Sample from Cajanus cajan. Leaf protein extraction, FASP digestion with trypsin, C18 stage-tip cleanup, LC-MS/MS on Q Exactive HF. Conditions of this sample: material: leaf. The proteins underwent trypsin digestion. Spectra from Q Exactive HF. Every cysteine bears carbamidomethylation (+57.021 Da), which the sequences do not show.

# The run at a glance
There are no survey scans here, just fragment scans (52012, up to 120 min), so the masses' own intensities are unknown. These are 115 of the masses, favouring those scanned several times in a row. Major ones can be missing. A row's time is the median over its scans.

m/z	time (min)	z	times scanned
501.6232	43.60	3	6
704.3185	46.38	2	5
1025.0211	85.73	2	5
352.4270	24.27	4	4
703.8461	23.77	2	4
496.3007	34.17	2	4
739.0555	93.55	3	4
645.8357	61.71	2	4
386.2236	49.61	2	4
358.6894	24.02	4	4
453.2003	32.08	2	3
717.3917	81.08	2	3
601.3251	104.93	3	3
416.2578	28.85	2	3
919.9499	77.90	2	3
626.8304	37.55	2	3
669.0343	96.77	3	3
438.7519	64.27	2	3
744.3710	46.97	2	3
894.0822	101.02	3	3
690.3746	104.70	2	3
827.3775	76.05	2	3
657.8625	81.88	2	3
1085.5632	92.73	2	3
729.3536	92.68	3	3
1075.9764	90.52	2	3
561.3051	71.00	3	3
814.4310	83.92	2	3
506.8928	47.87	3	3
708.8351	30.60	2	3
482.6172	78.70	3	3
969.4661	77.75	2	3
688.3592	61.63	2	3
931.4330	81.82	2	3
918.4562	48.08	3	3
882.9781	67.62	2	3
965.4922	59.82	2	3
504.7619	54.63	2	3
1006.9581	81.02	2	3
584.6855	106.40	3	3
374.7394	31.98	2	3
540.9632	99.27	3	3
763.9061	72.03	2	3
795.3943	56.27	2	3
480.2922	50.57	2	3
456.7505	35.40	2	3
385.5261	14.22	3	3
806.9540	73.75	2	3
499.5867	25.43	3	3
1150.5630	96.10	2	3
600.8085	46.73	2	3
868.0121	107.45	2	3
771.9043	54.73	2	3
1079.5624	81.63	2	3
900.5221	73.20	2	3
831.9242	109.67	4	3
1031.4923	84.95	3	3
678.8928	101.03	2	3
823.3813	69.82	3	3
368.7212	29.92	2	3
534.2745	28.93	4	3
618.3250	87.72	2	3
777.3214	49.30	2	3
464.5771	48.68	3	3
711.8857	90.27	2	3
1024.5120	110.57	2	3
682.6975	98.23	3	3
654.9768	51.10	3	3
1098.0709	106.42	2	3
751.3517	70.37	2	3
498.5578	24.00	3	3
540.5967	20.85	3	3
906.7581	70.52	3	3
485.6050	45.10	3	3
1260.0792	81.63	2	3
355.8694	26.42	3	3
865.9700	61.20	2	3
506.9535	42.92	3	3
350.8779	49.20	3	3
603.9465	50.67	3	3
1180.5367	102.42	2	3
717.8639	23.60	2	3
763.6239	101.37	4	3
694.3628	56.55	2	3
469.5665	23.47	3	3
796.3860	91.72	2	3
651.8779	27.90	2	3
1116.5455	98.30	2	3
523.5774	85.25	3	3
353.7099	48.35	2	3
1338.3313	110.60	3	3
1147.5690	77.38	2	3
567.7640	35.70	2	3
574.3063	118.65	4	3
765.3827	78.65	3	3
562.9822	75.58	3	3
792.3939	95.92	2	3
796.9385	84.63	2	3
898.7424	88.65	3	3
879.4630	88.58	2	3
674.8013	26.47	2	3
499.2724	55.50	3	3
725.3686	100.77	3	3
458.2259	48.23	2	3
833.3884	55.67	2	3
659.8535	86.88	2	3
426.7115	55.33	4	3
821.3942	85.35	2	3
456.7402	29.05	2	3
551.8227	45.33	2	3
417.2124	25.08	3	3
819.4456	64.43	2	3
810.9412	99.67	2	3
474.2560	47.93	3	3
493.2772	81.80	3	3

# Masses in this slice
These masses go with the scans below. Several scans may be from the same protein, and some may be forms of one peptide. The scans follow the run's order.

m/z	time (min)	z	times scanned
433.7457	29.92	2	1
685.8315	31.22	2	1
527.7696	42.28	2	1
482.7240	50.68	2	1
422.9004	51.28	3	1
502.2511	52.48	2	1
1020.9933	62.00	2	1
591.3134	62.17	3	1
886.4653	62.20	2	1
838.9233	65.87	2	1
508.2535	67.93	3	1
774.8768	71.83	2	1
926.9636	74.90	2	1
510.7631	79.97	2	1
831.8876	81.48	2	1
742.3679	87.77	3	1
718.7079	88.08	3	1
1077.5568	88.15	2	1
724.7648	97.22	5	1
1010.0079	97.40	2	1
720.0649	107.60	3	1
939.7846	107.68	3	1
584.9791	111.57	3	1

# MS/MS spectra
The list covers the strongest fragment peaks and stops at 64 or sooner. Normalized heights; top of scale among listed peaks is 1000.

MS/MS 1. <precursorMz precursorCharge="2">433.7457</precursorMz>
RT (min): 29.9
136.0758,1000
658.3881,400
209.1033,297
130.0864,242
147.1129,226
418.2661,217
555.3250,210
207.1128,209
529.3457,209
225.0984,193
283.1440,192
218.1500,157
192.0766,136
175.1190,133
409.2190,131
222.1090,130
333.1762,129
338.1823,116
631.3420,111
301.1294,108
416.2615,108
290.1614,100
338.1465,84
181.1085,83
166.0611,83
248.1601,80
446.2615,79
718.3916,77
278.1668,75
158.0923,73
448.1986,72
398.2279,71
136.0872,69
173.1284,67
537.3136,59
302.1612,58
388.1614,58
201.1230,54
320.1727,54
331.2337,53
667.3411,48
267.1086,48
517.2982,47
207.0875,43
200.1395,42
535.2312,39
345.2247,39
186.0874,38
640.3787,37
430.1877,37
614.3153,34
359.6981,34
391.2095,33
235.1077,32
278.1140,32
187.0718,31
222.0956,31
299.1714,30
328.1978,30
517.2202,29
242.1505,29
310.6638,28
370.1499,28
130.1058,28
Peptide: AHEIAGLR
Confidence in the match: almost certain, 99%
Fragment matches:
y6 658.39
b2 209.10
y5 529.35
y1 175.12
y4 416.26
b3 338.15
a2 181.11
y1-NH3 158.09
y7²⁺ 398.23
y3 345.22
y6-H2O 640.38
y3-NH3 328.20
internal-IAG 242.15

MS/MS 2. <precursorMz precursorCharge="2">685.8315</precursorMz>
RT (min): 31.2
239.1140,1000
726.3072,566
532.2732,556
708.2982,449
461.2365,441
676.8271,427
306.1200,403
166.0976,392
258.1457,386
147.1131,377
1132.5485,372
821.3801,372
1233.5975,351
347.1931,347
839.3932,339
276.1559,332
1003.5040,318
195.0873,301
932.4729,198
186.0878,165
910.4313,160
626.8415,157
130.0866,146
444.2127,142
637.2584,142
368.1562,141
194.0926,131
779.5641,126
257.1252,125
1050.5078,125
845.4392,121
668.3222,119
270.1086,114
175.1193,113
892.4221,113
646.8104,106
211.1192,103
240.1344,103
Peptide: HTEASEALANAEK
Confidence in the match: almost certain, 99%
Fragment matches:
b2 239.11
b7 726.31
y5 532.27
b7-H2O 708.30
y4 461.24
precursor-H2O²⁺ 676.83
y2-H2O 258.15
y1 147.11
y11 1132.55
b8-H2O 821.38
y12 1233.60
y3 347.19
b8 839.39
y2 276.16
y10 1003.50
y9 932.47
internal-AN 186.09
b9 910.43
y1-NH3 130.09
y4-NH3 444.21
b6-H2O 637.26
b3 368.16
internal-ANA 257.13
y8 845.44
b9-H2O 892.42
a2 211.12

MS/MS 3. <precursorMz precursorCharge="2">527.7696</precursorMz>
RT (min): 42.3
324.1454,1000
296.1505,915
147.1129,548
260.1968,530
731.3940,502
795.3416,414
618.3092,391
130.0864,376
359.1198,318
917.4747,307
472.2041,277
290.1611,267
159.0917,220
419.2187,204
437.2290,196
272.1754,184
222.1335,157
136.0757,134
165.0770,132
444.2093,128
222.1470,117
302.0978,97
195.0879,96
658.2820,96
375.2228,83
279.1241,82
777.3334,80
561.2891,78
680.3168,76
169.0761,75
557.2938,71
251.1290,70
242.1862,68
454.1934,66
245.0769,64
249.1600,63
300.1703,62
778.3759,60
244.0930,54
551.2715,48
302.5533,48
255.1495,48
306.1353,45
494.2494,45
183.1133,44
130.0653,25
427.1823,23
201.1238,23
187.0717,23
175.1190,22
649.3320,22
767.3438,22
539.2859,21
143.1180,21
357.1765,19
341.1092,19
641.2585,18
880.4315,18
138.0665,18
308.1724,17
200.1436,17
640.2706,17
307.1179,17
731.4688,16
Peptide: HWIGGEDIK
Confidence in the match: almost certain, 99%
Fragment matches:
b2 324.15
a2 296.15
y1 147.11
y2 260.20
y7 731.39
b7 795.34
y6 618.31
y1-NH3 130.09
internal-GGED 359.12
y8 917.47
Imm-W 159.09
b3-H2O 419.22
b3 437.23
internal-WI-CO 272.18
internal-GED 302.10
y3 375.22
b7-H2O 777.33
y5 561.29
b6 680.32
y2-H2O 242.19
internal-ED 245.08
internal-WI 300.17
internal-GGE 244.09
b5 551.27
b2-H2O 306.14
b4 494.25
internal-GE 187.07
a7 767.34
internal-IGGE 357.18

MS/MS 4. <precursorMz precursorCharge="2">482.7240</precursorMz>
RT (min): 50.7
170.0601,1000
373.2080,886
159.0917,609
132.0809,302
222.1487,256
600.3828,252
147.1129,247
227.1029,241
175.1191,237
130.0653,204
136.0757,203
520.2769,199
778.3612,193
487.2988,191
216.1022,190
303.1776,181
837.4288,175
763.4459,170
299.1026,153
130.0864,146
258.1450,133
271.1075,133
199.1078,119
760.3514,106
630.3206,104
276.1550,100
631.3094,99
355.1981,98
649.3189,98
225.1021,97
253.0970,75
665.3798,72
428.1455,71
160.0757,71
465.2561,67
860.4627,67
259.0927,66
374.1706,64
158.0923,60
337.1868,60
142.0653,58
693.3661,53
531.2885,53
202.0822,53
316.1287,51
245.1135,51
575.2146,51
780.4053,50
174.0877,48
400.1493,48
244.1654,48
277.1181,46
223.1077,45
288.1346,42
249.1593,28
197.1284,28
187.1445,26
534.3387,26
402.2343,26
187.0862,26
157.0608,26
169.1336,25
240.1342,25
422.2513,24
Peptide: WEEFPEK
Confidence in the match: almost certain, 99%
Fragment matches:
y3 373.21
Imm-W 159.09
y1 147.11
y4 520.28
y6 778.36
y1-NH3 130.09
y2-H2O 258.15
y6-H2O 760.35
y2 276.16
y5-H2O 631.31
y3-H2O 355.20
y5 649.32
internal-EFP 374.17
b2 316.13
a2 288.13

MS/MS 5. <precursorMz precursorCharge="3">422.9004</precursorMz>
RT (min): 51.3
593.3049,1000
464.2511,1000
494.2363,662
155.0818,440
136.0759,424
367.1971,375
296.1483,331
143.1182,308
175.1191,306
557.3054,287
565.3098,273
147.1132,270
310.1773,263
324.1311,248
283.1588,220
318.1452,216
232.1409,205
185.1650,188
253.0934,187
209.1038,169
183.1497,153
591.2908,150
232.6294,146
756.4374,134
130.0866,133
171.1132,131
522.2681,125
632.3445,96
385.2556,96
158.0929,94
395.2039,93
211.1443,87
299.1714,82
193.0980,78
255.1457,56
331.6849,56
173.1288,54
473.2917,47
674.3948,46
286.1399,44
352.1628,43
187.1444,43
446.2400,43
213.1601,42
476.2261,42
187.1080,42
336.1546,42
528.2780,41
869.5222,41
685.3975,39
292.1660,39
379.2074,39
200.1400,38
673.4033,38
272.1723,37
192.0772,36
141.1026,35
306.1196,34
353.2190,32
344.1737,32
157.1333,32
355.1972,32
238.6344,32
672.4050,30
Peptide: AVAHDVPIPGYK
Confidence in the match: almost certain, 99%
Fragment matches:
b6 593.30
y4 464.25
b5 494.24
internal-PG 155.08
Imm-Y 136.08
y3 367.20
a2 143.12
a6 565.31
y1 147.11
y2 310.18
internal-AHD 324.13
internal-PGY 318.15
internal-HD 253.09
internal-AH 209.10
internal-PI-CO 183.15
y4²⁺ 232.63
y7-NH3 756.44
y1-NH3 130.09
b2 171.11
internal-PI 211.14
y6 674.39
internal-HDV 352.16
y4-H2O 446.24
b5-H2O 476.23
y2-H2O 292.17
b4 379.21

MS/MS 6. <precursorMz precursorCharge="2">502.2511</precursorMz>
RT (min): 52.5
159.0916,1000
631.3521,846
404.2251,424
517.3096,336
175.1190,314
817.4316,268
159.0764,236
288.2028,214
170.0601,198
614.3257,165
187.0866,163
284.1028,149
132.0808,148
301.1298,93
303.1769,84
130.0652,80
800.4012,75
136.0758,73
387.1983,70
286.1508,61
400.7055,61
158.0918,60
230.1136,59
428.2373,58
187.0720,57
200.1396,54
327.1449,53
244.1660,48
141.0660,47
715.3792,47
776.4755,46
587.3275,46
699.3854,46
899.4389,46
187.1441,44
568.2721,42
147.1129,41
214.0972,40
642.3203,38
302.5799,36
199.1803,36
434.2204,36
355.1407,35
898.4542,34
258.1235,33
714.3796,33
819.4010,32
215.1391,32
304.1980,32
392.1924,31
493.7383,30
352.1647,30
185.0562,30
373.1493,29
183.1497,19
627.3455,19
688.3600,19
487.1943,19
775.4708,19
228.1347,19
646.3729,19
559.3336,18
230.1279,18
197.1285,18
Peptide: DAWNITQR
Confidence in the match: almost certain, 99%
Fragment matches:
Imm-W 159.09
y5 631.35
y3 404.23
y4 517.31
y1 175.12
y6 817.43
a2 159.08
y5-NH3 614.33
internal-WN 301.13
y2 303.18
y6-NH3 800.40
y3-NH3 387.20
y2-NH3 286.15
y6-NH3²⁺ 400.71
y1-NH3 158.09
internal-TQ 230.11
b2 187.07
internal-NI-CO 200.14
internal-IT-CO 187.14
b3-H2O 355.14
internal-AW 258.12
internal-IT 215.14
precursor-NH3²⁺ 493.74
b3 373.15
b4 487.19
internal-NI 228.13
internal-AW-CO 230.13
internal-IT-H2O 197.13

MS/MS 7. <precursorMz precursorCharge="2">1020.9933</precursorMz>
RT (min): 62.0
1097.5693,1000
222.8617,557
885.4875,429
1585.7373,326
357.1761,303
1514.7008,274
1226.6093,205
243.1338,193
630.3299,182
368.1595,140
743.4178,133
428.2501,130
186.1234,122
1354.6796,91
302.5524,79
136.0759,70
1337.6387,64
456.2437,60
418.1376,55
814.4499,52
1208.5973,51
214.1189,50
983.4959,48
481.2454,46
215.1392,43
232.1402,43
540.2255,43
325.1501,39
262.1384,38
Peptide: LENVACQEPDAALGNGGLGR
Confidence in the match: almost certain, 99%
Fragment matches:
y12 1097.57
y10 885.49
y16 1585.74
b3 357.18
y15 1514.70
y13 1226.61
b2 243.13
y7 630.33
y8 743.42
a4 428.25
internal-NV-CO 186.12
y14 1354.68
y14-NH3 1337.64
b4 456.24
internal-CQE 418.14
y9 814.45
y13-H2O 1208.60
internal-NV 214.12
y11-NH3 983.50
a2 215.14
y2 232.14

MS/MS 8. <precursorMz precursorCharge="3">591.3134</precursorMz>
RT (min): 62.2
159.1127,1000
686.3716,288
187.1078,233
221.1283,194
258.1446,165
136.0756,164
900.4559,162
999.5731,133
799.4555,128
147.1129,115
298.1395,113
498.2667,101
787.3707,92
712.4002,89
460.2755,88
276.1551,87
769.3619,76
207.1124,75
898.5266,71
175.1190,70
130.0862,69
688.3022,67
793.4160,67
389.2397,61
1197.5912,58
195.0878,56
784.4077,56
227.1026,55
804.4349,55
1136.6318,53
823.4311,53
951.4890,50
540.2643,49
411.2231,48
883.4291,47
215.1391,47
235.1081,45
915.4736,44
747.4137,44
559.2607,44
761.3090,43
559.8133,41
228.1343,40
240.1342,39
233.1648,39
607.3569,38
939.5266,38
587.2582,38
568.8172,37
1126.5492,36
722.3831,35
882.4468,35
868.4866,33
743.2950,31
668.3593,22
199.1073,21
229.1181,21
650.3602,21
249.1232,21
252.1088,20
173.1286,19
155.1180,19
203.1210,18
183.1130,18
Peptide: SVAYTNHTVLPEALEK
Confidence in the match: almost certain, 99%
Fragment matches:
a2 159.11
y6 686.37
b2 187.11
b3 258.14
Imm-Y 136.08
y9 999.57
y7 799.46
y1 147.11
internal-PEA 298.14
y4 460.28
y2 276.16
internal-AY-CO 207.11
y8 898.53
y1-NH3 130.09
y14²⁺ 793.42
y3 389.24
y14-H2O²⁺ 784.41
internal-PE 227.10
y10 1136.63
internal-PEALE 540.26
internal-LPEA 411.22
internal-AY 235.11
y10-H2O²⁺ 559.81
b3-H2O 240.13
y10²⁺ 568.82
y6-H2O 668.36
internal-PE-CO 199.11
internal-NH 252.11

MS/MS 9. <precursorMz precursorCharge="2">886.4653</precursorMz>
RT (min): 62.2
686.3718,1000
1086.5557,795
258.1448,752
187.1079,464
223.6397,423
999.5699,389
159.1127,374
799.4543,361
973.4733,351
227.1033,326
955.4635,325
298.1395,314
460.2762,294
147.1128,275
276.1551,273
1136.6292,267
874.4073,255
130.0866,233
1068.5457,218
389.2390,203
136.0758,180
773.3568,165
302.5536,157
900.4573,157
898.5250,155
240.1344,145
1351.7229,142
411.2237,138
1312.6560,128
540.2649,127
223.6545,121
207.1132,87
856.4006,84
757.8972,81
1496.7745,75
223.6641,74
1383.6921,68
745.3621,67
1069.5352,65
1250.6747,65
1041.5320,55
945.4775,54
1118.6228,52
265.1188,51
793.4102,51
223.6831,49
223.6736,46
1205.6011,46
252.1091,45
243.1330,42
Same neutral mass as scan 8, at another charge and at about the same time. Recurring here: scan 8's y3, y4, y6, y7, y8, y9, y10 and y14²⁺.
Peptide: SVAYTNHTVLPEALEK
Confidence in the match: almost certain, 99%
Fragment matches:
y6 686.37
b10 1086.56
b3 258.14
b2 187.11
y9 999.57
a2 159.11
y7 799.45
b9 973.47
internal-PE 227.10
b9-H2O 955.46
internal-PEA 298.14
y4 460.28
y1 147.11
y2 276.16
y10 1136.63
b8 874.41
y1-NH3 130.09
b10-H2O 1068.55
y3 389.24
Imm-Y 136.08
b7 773.36
y8 898.53
b3-H2O 240.13
y12 1351.72
internal-LPEA 411.22
b12 1312.66
internal-PEALE 540.26
b8-H2O 856.40
y13²⁺ 757.90
b14 1496.77
b13 1383.69
a7 745.36
b10-NH3 1069.54
y11 1250.67
a9 945.48
y10-H2O 1118.62
internal-YT 265.12
y14²⁺ 793.41
internal-NH 252.11
internal-LE 243.13

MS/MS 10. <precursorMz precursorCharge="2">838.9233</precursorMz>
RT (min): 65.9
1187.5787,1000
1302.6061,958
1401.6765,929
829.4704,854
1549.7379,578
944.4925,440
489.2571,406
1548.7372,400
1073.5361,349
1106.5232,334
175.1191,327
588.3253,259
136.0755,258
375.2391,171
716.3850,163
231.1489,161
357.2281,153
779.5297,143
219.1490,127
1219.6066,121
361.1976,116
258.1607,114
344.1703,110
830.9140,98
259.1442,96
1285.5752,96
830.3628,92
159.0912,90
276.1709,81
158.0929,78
Peptide: KFVDNEDLQVQWR
Confidence in the match: almost certain, 99%
Fragment matches:
y9 1187.58
y10 1302.61
y11 1401.68
y6 829.47
y12 13C 1549.74
y7 944.49
y3 489.26
y12 1548.74
y8 1073.54
y1 175.12
y4 588.33
b3 375.24
y5 716.39
b3-H2O 357.23
y2 361.20
b2-H2O 258.16
y2-NH3 344.17
b2-NH3 259.14
y10-NH3 1285.58
b7-H2O 830.36
Imm-W 159.09
b2 276.17
y1-NH3 158.09

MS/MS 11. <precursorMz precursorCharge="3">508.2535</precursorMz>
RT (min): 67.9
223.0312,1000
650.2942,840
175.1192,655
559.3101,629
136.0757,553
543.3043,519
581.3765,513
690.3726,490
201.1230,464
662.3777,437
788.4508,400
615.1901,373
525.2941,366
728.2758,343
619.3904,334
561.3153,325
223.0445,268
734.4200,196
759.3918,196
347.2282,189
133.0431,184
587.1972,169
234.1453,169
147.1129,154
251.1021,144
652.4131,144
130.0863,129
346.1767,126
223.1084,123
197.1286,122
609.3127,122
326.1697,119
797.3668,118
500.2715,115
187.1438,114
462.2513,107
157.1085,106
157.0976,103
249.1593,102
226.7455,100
Peptide: RWISFCNPDLSK
Confidence in the match: almost certain, 99%
Fragment matches:
y5 559.31
b4 543.30
b5 690.37
a5 662.38
b4-H2O 525.29
y3 347.23
Imm-C(cam) 133.04
y2 234.15
y1 147.11
y1-NH3 130.09
internal-PDL 326.17
y4 462.25

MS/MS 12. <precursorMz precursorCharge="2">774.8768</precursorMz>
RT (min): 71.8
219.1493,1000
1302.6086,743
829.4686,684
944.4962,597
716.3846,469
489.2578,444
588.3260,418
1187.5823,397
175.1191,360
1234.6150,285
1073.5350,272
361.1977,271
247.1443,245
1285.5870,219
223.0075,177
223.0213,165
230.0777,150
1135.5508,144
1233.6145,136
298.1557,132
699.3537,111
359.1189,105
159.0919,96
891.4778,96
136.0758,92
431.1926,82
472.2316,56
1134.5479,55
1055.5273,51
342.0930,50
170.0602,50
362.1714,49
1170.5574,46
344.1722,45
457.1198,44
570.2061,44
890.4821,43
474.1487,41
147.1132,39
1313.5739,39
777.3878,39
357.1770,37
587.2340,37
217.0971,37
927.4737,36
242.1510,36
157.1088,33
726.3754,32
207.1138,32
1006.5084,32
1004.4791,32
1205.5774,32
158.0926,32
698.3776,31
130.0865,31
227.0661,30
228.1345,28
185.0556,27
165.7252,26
Relative to scan 10, the neutral mass is about 128.09 Da lighter. The peaks in common include scan 10's y3, y4, y5, y6, y7, y8, y9 and y10. Shifted by that mass: that scan's b3 to 247.14 (b2 here).
Peptide: FVDNEDLQVQWR
Confidence in the match: almost certain, 99%
Fragment matches:
a2 219.15
y10 1302.61
y6 829.47
y7 944.50
y5 716.38
y3 489.26
y4 588.33
y9 1187.58
y1 175.12
y8 1073.54
y2 361.20
b2 247.14
y10-NH3 1285.59
internal-DN 230.08
y5-NH3 699.35
internal-DNE 359.12
Imm-W 159.09
y3-NH3 472.23
y8-H2O 1055.53
b3 362.17
y2-NH3 344.17
internal-DNED 474.15
internal-DLQ 357.18
y7-NH3 927.47
internal-LQ 242.15
y1-H2O 157.11
y1-NH3 158.09
internal-QV 228.13

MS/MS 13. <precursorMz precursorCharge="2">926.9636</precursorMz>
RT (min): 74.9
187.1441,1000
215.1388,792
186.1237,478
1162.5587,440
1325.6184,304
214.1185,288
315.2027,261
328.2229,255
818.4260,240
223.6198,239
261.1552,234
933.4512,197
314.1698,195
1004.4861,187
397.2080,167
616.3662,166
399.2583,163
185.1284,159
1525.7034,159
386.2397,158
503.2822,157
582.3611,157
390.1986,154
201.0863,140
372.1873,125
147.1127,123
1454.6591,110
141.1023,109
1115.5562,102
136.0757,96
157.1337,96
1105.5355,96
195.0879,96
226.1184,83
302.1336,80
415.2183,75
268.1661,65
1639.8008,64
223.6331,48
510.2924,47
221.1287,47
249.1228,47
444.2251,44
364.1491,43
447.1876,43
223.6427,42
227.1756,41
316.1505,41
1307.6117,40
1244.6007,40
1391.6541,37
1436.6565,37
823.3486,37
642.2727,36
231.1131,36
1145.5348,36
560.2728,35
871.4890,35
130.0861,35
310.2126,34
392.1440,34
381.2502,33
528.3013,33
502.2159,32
Peptide: TIIAEYGTADSDLLENK
Confidence in the match: almost certain, 99%
Fragment matches:
a2 187.14
b2 215.14
y11 1162.56
y12 1325.62
b3 328.22
y7 818.43
y2 261.16
y8 933.45
internal-IAE 314.17
y9 1004.49
y5 616.37
b4 399.26
internal-IA 185.13
y14 1525.70
y4 503.28
y3 390.20
internal-AE 201.09
y3-H2O 372.19
y1 147.11
y13 1454.66
Imm-Y 136.08
internal-IA-CO 157.13
y10 1105.54
b5-H2O 510.29
internal-AEY 364.15
internal-II 227.18
internal-SDL 316.15
y12-H2O 1307.61
y13-H2O 1436.66
y11-NH3 1145.53
y1-NH3 130.09
b3-H2O 310.21
b4-H2O 381.25
b5 528.30

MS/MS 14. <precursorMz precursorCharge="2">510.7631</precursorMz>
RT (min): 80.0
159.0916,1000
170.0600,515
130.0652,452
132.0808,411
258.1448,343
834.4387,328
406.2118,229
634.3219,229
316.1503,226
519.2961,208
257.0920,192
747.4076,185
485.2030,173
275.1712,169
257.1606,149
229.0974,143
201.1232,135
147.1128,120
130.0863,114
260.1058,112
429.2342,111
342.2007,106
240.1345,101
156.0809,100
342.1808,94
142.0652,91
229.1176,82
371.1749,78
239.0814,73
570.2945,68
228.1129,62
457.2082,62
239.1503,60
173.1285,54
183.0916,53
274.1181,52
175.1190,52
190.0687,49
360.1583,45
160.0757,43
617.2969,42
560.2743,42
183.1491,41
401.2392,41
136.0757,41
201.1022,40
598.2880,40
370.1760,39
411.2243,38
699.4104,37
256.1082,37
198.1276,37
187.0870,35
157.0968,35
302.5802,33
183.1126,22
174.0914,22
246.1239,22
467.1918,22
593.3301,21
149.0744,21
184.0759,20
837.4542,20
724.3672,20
Peptide: WSLDLMQK
Confidence in the match: almost certain, 99%
Fragment matches:
Imm-W 159.09
y2-NH3 258.14
y7 834.44
y3 406.21
y5 634.32
internal-SLD 316.15
y4 519.30
y6 747.41
y2 275.17
y2-H2O 257.16
internal-SL 201.12
y1 147.11
y1-NH3 130.09
internal-MQ 260.11
internal-SLDL 429.23
internal-LDL 342.20
internal-LD 229.12
internal-SL-CO 173.13
b2 274.12
internal-DLM 360.16
y5-NH3 617.30
b2-H2O 256.11
internal-SL-H2O 183.11
a2 246.12

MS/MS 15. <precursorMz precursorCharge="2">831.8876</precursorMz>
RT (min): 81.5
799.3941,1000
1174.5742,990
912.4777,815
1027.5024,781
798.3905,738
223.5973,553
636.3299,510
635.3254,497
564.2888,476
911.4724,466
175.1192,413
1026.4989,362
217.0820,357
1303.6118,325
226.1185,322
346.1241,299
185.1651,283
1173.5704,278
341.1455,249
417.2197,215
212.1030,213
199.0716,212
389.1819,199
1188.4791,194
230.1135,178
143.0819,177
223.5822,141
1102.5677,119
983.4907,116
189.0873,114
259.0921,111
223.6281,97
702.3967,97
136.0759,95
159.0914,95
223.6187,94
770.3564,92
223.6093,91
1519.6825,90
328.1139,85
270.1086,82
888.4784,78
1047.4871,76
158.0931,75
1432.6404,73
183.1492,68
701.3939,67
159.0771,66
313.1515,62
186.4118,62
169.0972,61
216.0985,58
Peptide: AASEEFDLYAFNAGR at M+2
Confidence in the match: almost certain, 99%
Fragment matches:
y7 13C 799.39
y10 13C 1174.57
y8 13C 912.48
y9 13C 1027.50
y7 798.39
y6 13C 636.33
y6 635.33
y5 564.29
y8 911.47
y1 175.12
y9 1026.50
internal-SEE 346.12
y10 1173.57
b4-H2O 341.15
y4 417.22
b3-H2O 212.10
b3 230.11
b2 143.08
Imm-Y 136.08
internal-SEE-H2O 328.11
y1-NH3 158.09

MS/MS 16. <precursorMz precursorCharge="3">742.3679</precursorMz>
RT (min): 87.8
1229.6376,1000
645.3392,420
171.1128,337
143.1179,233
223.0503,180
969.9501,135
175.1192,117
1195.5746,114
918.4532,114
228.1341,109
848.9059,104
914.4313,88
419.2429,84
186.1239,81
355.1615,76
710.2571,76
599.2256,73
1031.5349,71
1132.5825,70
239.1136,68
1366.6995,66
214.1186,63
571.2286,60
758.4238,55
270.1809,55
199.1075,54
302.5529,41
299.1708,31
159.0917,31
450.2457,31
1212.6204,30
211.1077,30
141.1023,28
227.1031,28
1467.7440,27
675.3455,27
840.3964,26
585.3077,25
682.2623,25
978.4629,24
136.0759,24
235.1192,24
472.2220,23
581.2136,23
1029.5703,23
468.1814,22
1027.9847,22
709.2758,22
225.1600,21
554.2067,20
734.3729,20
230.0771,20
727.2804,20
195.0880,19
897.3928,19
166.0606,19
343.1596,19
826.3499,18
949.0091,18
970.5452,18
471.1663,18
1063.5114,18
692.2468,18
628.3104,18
Peptide: VAVQMNDTHPTLCIPELMR
Confidence in the match: almost certain, 99%
Fragment matches:
y10 1229.64
y5 645.34
b2 171.11
a2 143.12
y16-NH3²⁺ 969.95
y1 175.12
y7 918.45
internal-VQ 228.13
y14²⁺ 848.91
y15²⁺ 914.43
y3 419.24
y8 1031.53
y9 1132.58
internal-TH 239.11
y11 1366.70
y6 758.42
b3 270.18
internal-PT 199.11
internal-AVQ 299.17
y10-NH3 1212.62
internal-PE 227.10
y12 1467.74
y11-NH3²⁺ 675.35
y14-NH3²⁺ 840.40
internal-PTLCI 585.31
y16²⁺ 978.46
internal-HP 235.12
internal-PTLC 472.22
internal-NDTH 468.18
y17²⁺ 1027.98
y12²⁺ 734.37
internal-ND 230.08
y18²⁺ 1063.51
y5-NH3 628.31

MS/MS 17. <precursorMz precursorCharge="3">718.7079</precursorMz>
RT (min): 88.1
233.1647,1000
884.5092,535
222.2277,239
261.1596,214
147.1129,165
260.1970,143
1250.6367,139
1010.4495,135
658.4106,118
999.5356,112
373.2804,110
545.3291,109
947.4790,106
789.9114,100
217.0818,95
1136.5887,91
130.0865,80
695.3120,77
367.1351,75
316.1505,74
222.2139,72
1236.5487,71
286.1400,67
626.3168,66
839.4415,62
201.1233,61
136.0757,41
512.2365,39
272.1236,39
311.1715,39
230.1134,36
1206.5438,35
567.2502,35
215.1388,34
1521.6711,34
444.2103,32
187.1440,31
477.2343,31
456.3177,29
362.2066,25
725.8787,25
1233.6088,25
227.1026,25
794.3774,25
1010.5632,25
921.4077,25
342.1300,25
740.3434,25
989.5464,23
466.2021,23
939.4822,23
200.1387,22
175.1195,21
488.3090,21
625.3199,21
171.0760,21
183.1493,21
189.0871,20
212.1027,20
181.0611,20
Peptide: FITDVGATVNHDPEIGDLLK
Confidence in the match: almost certain, 99%
Fragment matches:
a2 233.16
y8 884.51
b2 261.16
y1 147.11
y2 260.20
y11 1250.64
y6 658.41
y9 999.54
y3 373.28
y5 545.33
y18²⁺ 947.48
y15²⁺ 789.91
internal-TD 217.08
y10 1136.59
y1-NH3 130.09
internal-NHD 367.14
internal-TDV 316.15
internal-IGD 286.14
y16²⁺ 839.44
internal-TV 201.12
internal-PEIGD 512.24
internal-DVG 272.12
internal-GAT 230.11
internal-IT 215.14
y3²⁺ 187.14
b4 477.23
b3 362.21
y13²⁺ 725.88
y11-NH3 1233.61
internal-PE 227.10
internal-DPE 342.13
b14-NH3²⁺ 740.34
internal-VNHD 466.20
y4 488.31
internal-PEIGDL 625.32
internal-TD-CO 189.09
internal-GAT-H2O 212.10

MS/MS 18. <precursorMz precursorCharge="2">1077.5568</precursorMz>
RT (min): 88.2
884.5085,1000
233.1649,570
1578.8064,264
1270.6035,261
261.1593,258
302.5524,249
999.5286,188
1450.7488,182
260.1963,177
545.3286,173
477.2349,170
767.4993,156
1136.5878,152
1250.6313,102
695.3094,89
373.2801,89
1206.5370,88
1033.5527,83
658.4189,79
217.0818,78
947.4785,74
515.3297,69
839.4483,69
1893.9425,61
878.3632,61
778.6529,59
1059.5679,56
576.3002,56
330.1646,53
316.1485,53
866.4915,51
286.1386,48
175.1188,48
Same neutral mass as scan 17, in a different charge state and at about the same time. Shared peaks include that scan's y5, y6, y8, y9, y10, y11, y16²⁺ and y18²⁺.
Peptide: FITDVGATVNHDPEIGDLLK
Confidence in the match: almost certain, 99%
Fragment matches:
y8 884.51
a2 233.16
y15 1578.81
b12 1270.60
b2 261.16
y9 999.53
y13 1450.75
y2 260.20
y5 545.33
b4 477.23
y10 1136.59
y11 1250.63
y3 373.28
y6 658.42
internal-TD 217.08
y18²⁺ 947.48
y16²⁺ 839.45
y18 1893.94
b5 576.30
internal-ITD 330.16
internal-TDV 316.15
y8-H2O 866.49
internal-IGD 286.14

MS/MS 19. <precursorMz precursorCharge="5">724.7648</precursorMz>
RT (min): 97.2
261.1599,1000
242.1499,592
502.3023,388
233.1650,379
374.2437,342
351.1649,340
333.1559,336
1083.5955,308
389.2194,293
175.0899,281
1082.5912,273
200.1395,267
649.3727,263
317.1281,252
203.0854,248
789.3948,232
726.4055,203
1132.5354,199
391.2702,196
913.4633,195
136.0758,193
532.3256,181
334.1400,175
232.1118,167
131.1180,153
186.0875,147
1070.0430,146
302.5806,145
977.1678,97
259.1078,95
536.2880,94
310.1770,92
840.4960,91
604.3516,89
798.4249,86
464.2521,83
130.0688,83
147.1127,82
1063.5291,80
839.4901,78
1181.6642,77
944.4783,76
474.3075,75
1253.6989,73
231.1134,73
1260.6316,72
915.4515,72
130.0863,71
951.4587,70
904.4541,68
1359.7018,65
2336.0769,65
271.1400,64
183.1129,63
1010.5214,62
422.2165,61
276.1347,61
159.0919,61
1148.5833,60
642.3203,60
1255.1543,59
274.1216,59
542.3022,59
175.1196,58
Peptide: MANLCVVGGHAVNGVAEIHSEIVKDEVFNAFYK at M+2
Confidence in the match: highly likely, 85%
Fragment matches:
internal-FNA 333.16
a2 175.09
b3 317.13
b2 203.09
y6 789.39
y9 1132.54
y15²⁺ 913.46
Imm-Y 136.08
y18²⁺ 1070.04
y27³⁺ 977.17
y2 310.18
y1 147.11
y29³⁺ 1063.53
y10 1260.63
y1-NH3 130.09
y15-H2O²⁺ 904.45
y11 1359.70
internal-VNG 271.14
internal-HAVN 422.22
y5 642.32

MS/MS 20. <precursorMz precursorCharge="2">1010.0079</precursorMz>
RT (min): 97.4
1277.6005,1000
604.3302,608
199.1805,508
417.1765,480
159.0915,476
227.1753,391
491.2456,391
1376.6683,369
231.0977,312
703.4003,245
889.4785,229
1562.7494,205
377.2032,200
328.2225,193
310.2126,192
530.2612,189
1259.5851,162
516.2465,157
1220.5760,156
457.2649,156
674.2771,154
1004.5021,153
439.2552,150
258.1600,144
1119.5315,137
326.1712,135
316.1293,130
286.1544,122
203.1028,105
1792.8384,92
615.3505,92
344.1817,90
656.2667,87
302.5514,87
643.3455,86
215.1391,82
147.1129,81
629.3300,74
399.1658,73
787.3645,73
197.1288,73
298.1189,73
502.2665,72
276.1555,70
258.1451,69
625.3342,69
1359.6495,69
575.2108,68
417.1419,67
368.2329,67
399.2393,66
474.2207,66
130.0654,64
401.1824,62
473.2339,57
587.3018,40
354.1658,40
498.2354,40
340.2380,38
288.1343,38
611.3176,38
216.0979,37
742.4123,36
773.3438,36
Peptide: IITEWVGTDDWVLNTEK
Confidence in the match: almost certain, 99%
Fragment matches:
y11 1277.60
y5 604.33
a2 199.18
internal-TEW 417.18
Imm-W 159.09
b2 227.18
y4 491.25
y12 1376.67
internal-TE 231.10
y6 703.40
y7 889.48
y13 1562.75
y3 377.20
b3 328.22
b3-H2O 310.21
internal-ITEW 530.26
y11-H2O 1259.59
internal-TEWV 516.25
y10 1220.58
b4 457.26
y8 1004.50
b4-H2O 439.26
internal-WV-CO 258.16
y9 1119.53
internal-ITE-H2O 326.17
internal-EW 316.13
internal-WV 286.15
internal-TE-CO 203.10
y15 1792.84
a5 615.35
internal-ITE 344.18
b5 643.35
internal-IT 215.14
y1 147.11
internal-TEW-H2O 399.17
internal-IT-H2O 197.13
internal-EW-H2O 298.12
y2 276.16
y2-H2O 258.15
b5-H2O 625.33
y12-NH3 1359.65
internal-DDW 417.14
internal-WVL 399.24
y4-NH3 474.22
internal-DWV 401.18
y4-H2O 473.23
y5-NH3 587.30
internal-EW-CO 288.13
internal-NT 216.10
b6 742.41

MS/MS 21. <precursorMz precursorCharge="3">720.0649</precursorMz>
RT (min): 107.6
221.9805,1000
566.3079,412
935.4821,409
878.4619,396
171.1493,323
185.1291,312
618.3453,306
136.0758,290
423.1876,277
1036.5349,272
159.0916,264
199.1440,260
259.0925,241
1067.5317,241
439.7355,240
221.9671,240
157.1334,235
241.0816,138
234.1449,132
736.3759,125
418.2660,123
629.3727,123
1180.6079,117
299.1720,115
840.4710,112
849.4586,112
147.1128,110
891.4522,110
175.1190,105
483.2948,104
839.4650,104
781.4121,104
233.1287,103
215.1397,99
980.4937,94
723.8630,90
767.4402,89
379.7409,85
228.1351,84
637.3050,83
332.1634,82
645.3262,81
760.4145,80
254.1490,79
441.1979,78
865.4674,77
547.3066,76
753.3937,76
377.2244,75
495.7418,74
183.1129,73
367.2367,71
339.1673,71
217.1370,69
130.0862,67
Peptide: ALLNAIGNLELTGPYAEALSK
Confidence in the match: almost certain, 99%
Fragment matches:
y11-H2O²⁺ 566.31
y9 935.48
y8 878.46
b2 185.13
y6 618.35
Imm-Y 136.08
y10 1036.53
y8²⁺ 439.74
a2 157.13
y2 234.14
y4 418.27
internal-LNA 299.17
y1 147.11
b5 483.29
y7 781.41
internal-LT 215.14
b8 767.44
internal-LN 228.14
internal-PYA 332.16
internal-PYAEAL 645.33
y5 547.31
y14²⁺ 753.39
y1-NH3 130.09

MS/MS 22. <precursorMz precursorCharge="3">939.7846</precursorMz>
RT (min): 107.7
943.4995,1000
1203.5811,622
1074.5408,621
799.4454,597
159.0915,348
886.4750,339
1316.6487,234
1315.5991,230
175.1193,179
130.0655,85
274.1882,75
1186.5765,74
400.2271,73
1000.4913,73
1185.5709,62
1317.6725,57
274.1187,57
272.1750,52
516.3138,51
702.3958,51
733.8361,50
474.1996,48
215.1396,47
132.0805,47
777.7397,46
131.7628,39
Peptide: ITKDGQEEVAEDWLEMGSPWEIVR
Confidence in the match: almost certain, 99%
Fragment matches:
y8 943.50
y10 1203.58
y9 1074.54
y6 799.45
Imm-W 159.09
y7 886.48
b12 1315.60
y1 175.12
y2 274.19
y10-H2O 13C 1186.58
y6²⁺ 400.23
b9 1000.49
y10-H2O 1185.57
y4 516.31
y5 702.40
b2 215.14

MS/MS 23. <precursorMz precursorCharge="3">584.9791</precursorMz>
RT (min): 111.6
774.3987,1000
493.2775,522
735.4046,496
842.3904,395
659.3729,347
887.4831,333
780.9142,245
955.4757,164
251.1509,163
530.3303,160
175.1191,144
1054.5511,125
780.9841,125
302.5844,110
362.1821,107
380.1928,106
Peptide: HIEIIEMIDEELIR
Confidence in the match: almost certain, 99%
Fragment matches:
y6 774.40
b4 493.28
b6 735.40
y5 659.37
y7 887.48
b2 251.15
y4 530.33
y1 175.12
b3-H2O 362.18
b3 380.19

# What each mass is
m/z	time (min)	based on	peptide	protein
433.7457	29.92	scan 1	AHEIAGLR	Alpha-1,4 glucan phosphorylase (A0A151T017)
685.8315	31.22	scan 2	HTEASEALANAEK	Alpha-1,4 glucan phosphorylase (A0A151T017)
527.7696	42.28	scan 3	HWIGGEDIK	Alpha-1,4 glucan phosphorylase (A0A151T017)
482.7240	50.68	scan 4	WEEFPEK	Alpha-1,4 glucan phosphorylase (A0A151T017)
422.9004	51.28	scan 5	AVAHDVPIPGYK	Alpha-1,4 glucan phosphorylase (A0A151T017)
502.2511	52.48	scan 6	DAWNITQR	Alpha-1,4 glucan phosphorylase (A0A151T017)
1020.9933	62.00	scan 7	LENVACQEPDAALGNGGLGR	Alpha-1,4 glucan phosphorylase (A0A151T017)
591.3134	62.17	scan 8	SVAYTNHTVLPEALEK	Alpha-1,4 glucan phosphorylase (A0A151T017)
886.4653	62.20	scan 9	SVAYTNHTVLPEALEK	Alpha-1,4 glucan phosphorylase (A0A151T017)
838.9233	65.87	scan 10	KFVDNEDLQVQWR	Alpha-1,4 glucan phosphorylase (A0A151T017)
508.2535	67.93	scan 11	RWISFCNPDLSK	Alpha-1,4 glucan phosphorylase (A0A151T017)
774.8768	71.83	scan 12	FVDNEDLQVQWR	Alpha-1,4 glucan phosphorylase (A0A151T017)
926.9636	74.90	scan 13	TIIAEYGTADSDLLENK	Alpha-1,4 glucan phosphorylase (A0A151T017)
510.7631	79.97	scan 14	WSLDLMQK	Alpha-1,4 glucan phosphorylase (A0A151T017)
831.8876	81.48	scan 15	AASEEFDLYAFNAGR at M+2	Alpha-1,4 glucan phosphorylase (A0A151T017)
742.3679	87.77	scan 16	VAVQMNDTHPTLCIPELMR	Alpha-1,4 glucan phosphorylase (A0A151T017)
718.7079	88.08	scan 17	FITDVGATVNHDPEIGDLLK	Alpha-1,4 glucan phosphorylase (A0A151T017)
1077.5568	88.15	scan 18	FITDVGATVNHDPEIGDLLK	Alpha-1,4 glucan phosphorylase (A0A151T017)
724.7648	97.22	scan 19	MANLCVVGGHAVNGVAEIHSEIVKDEVFNAFYK at M+2	Alpha-1,4 glucan phosphorylase (A0A151T017)
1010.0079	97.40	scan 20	IITEWVGTDDWVLNTEK	Alpha-1,4 glucan phosphorylase (A0A151T017)
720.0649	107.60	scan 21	ALLNAIGNLELTGPYAEALSK	Alpha-1,4 glucan phosphorylase (A0A151T017)
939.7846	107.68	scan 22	ITKDGQEEVAEDWLEMGSPWEIVR	Alpha-1,4 glucan phosphorylase (A0A151T017)
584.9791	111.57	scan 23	HIEIIEMIDEELIR	Alpha-1,4 glucan phosphorylase (A0A151T017)

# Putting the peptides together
- Scans 1, 2, 3, 4, 5, 6, 7, 8, 9, 10, 11, 12, 13, 14, 15, 16, 17, 18, 19, 20, 21, 22 and 23: 21 peptides of Alpha-1,4 glucan phosphorylase (KK1_022782, A0A151T017). These scans cover residues 150-170, 175-194, 226-249, 271-291, 305-332, 379-404, 416-447, 452-482, 572-604, 621-649, 655-667, 758-777 and 851-858 of its 974 residues.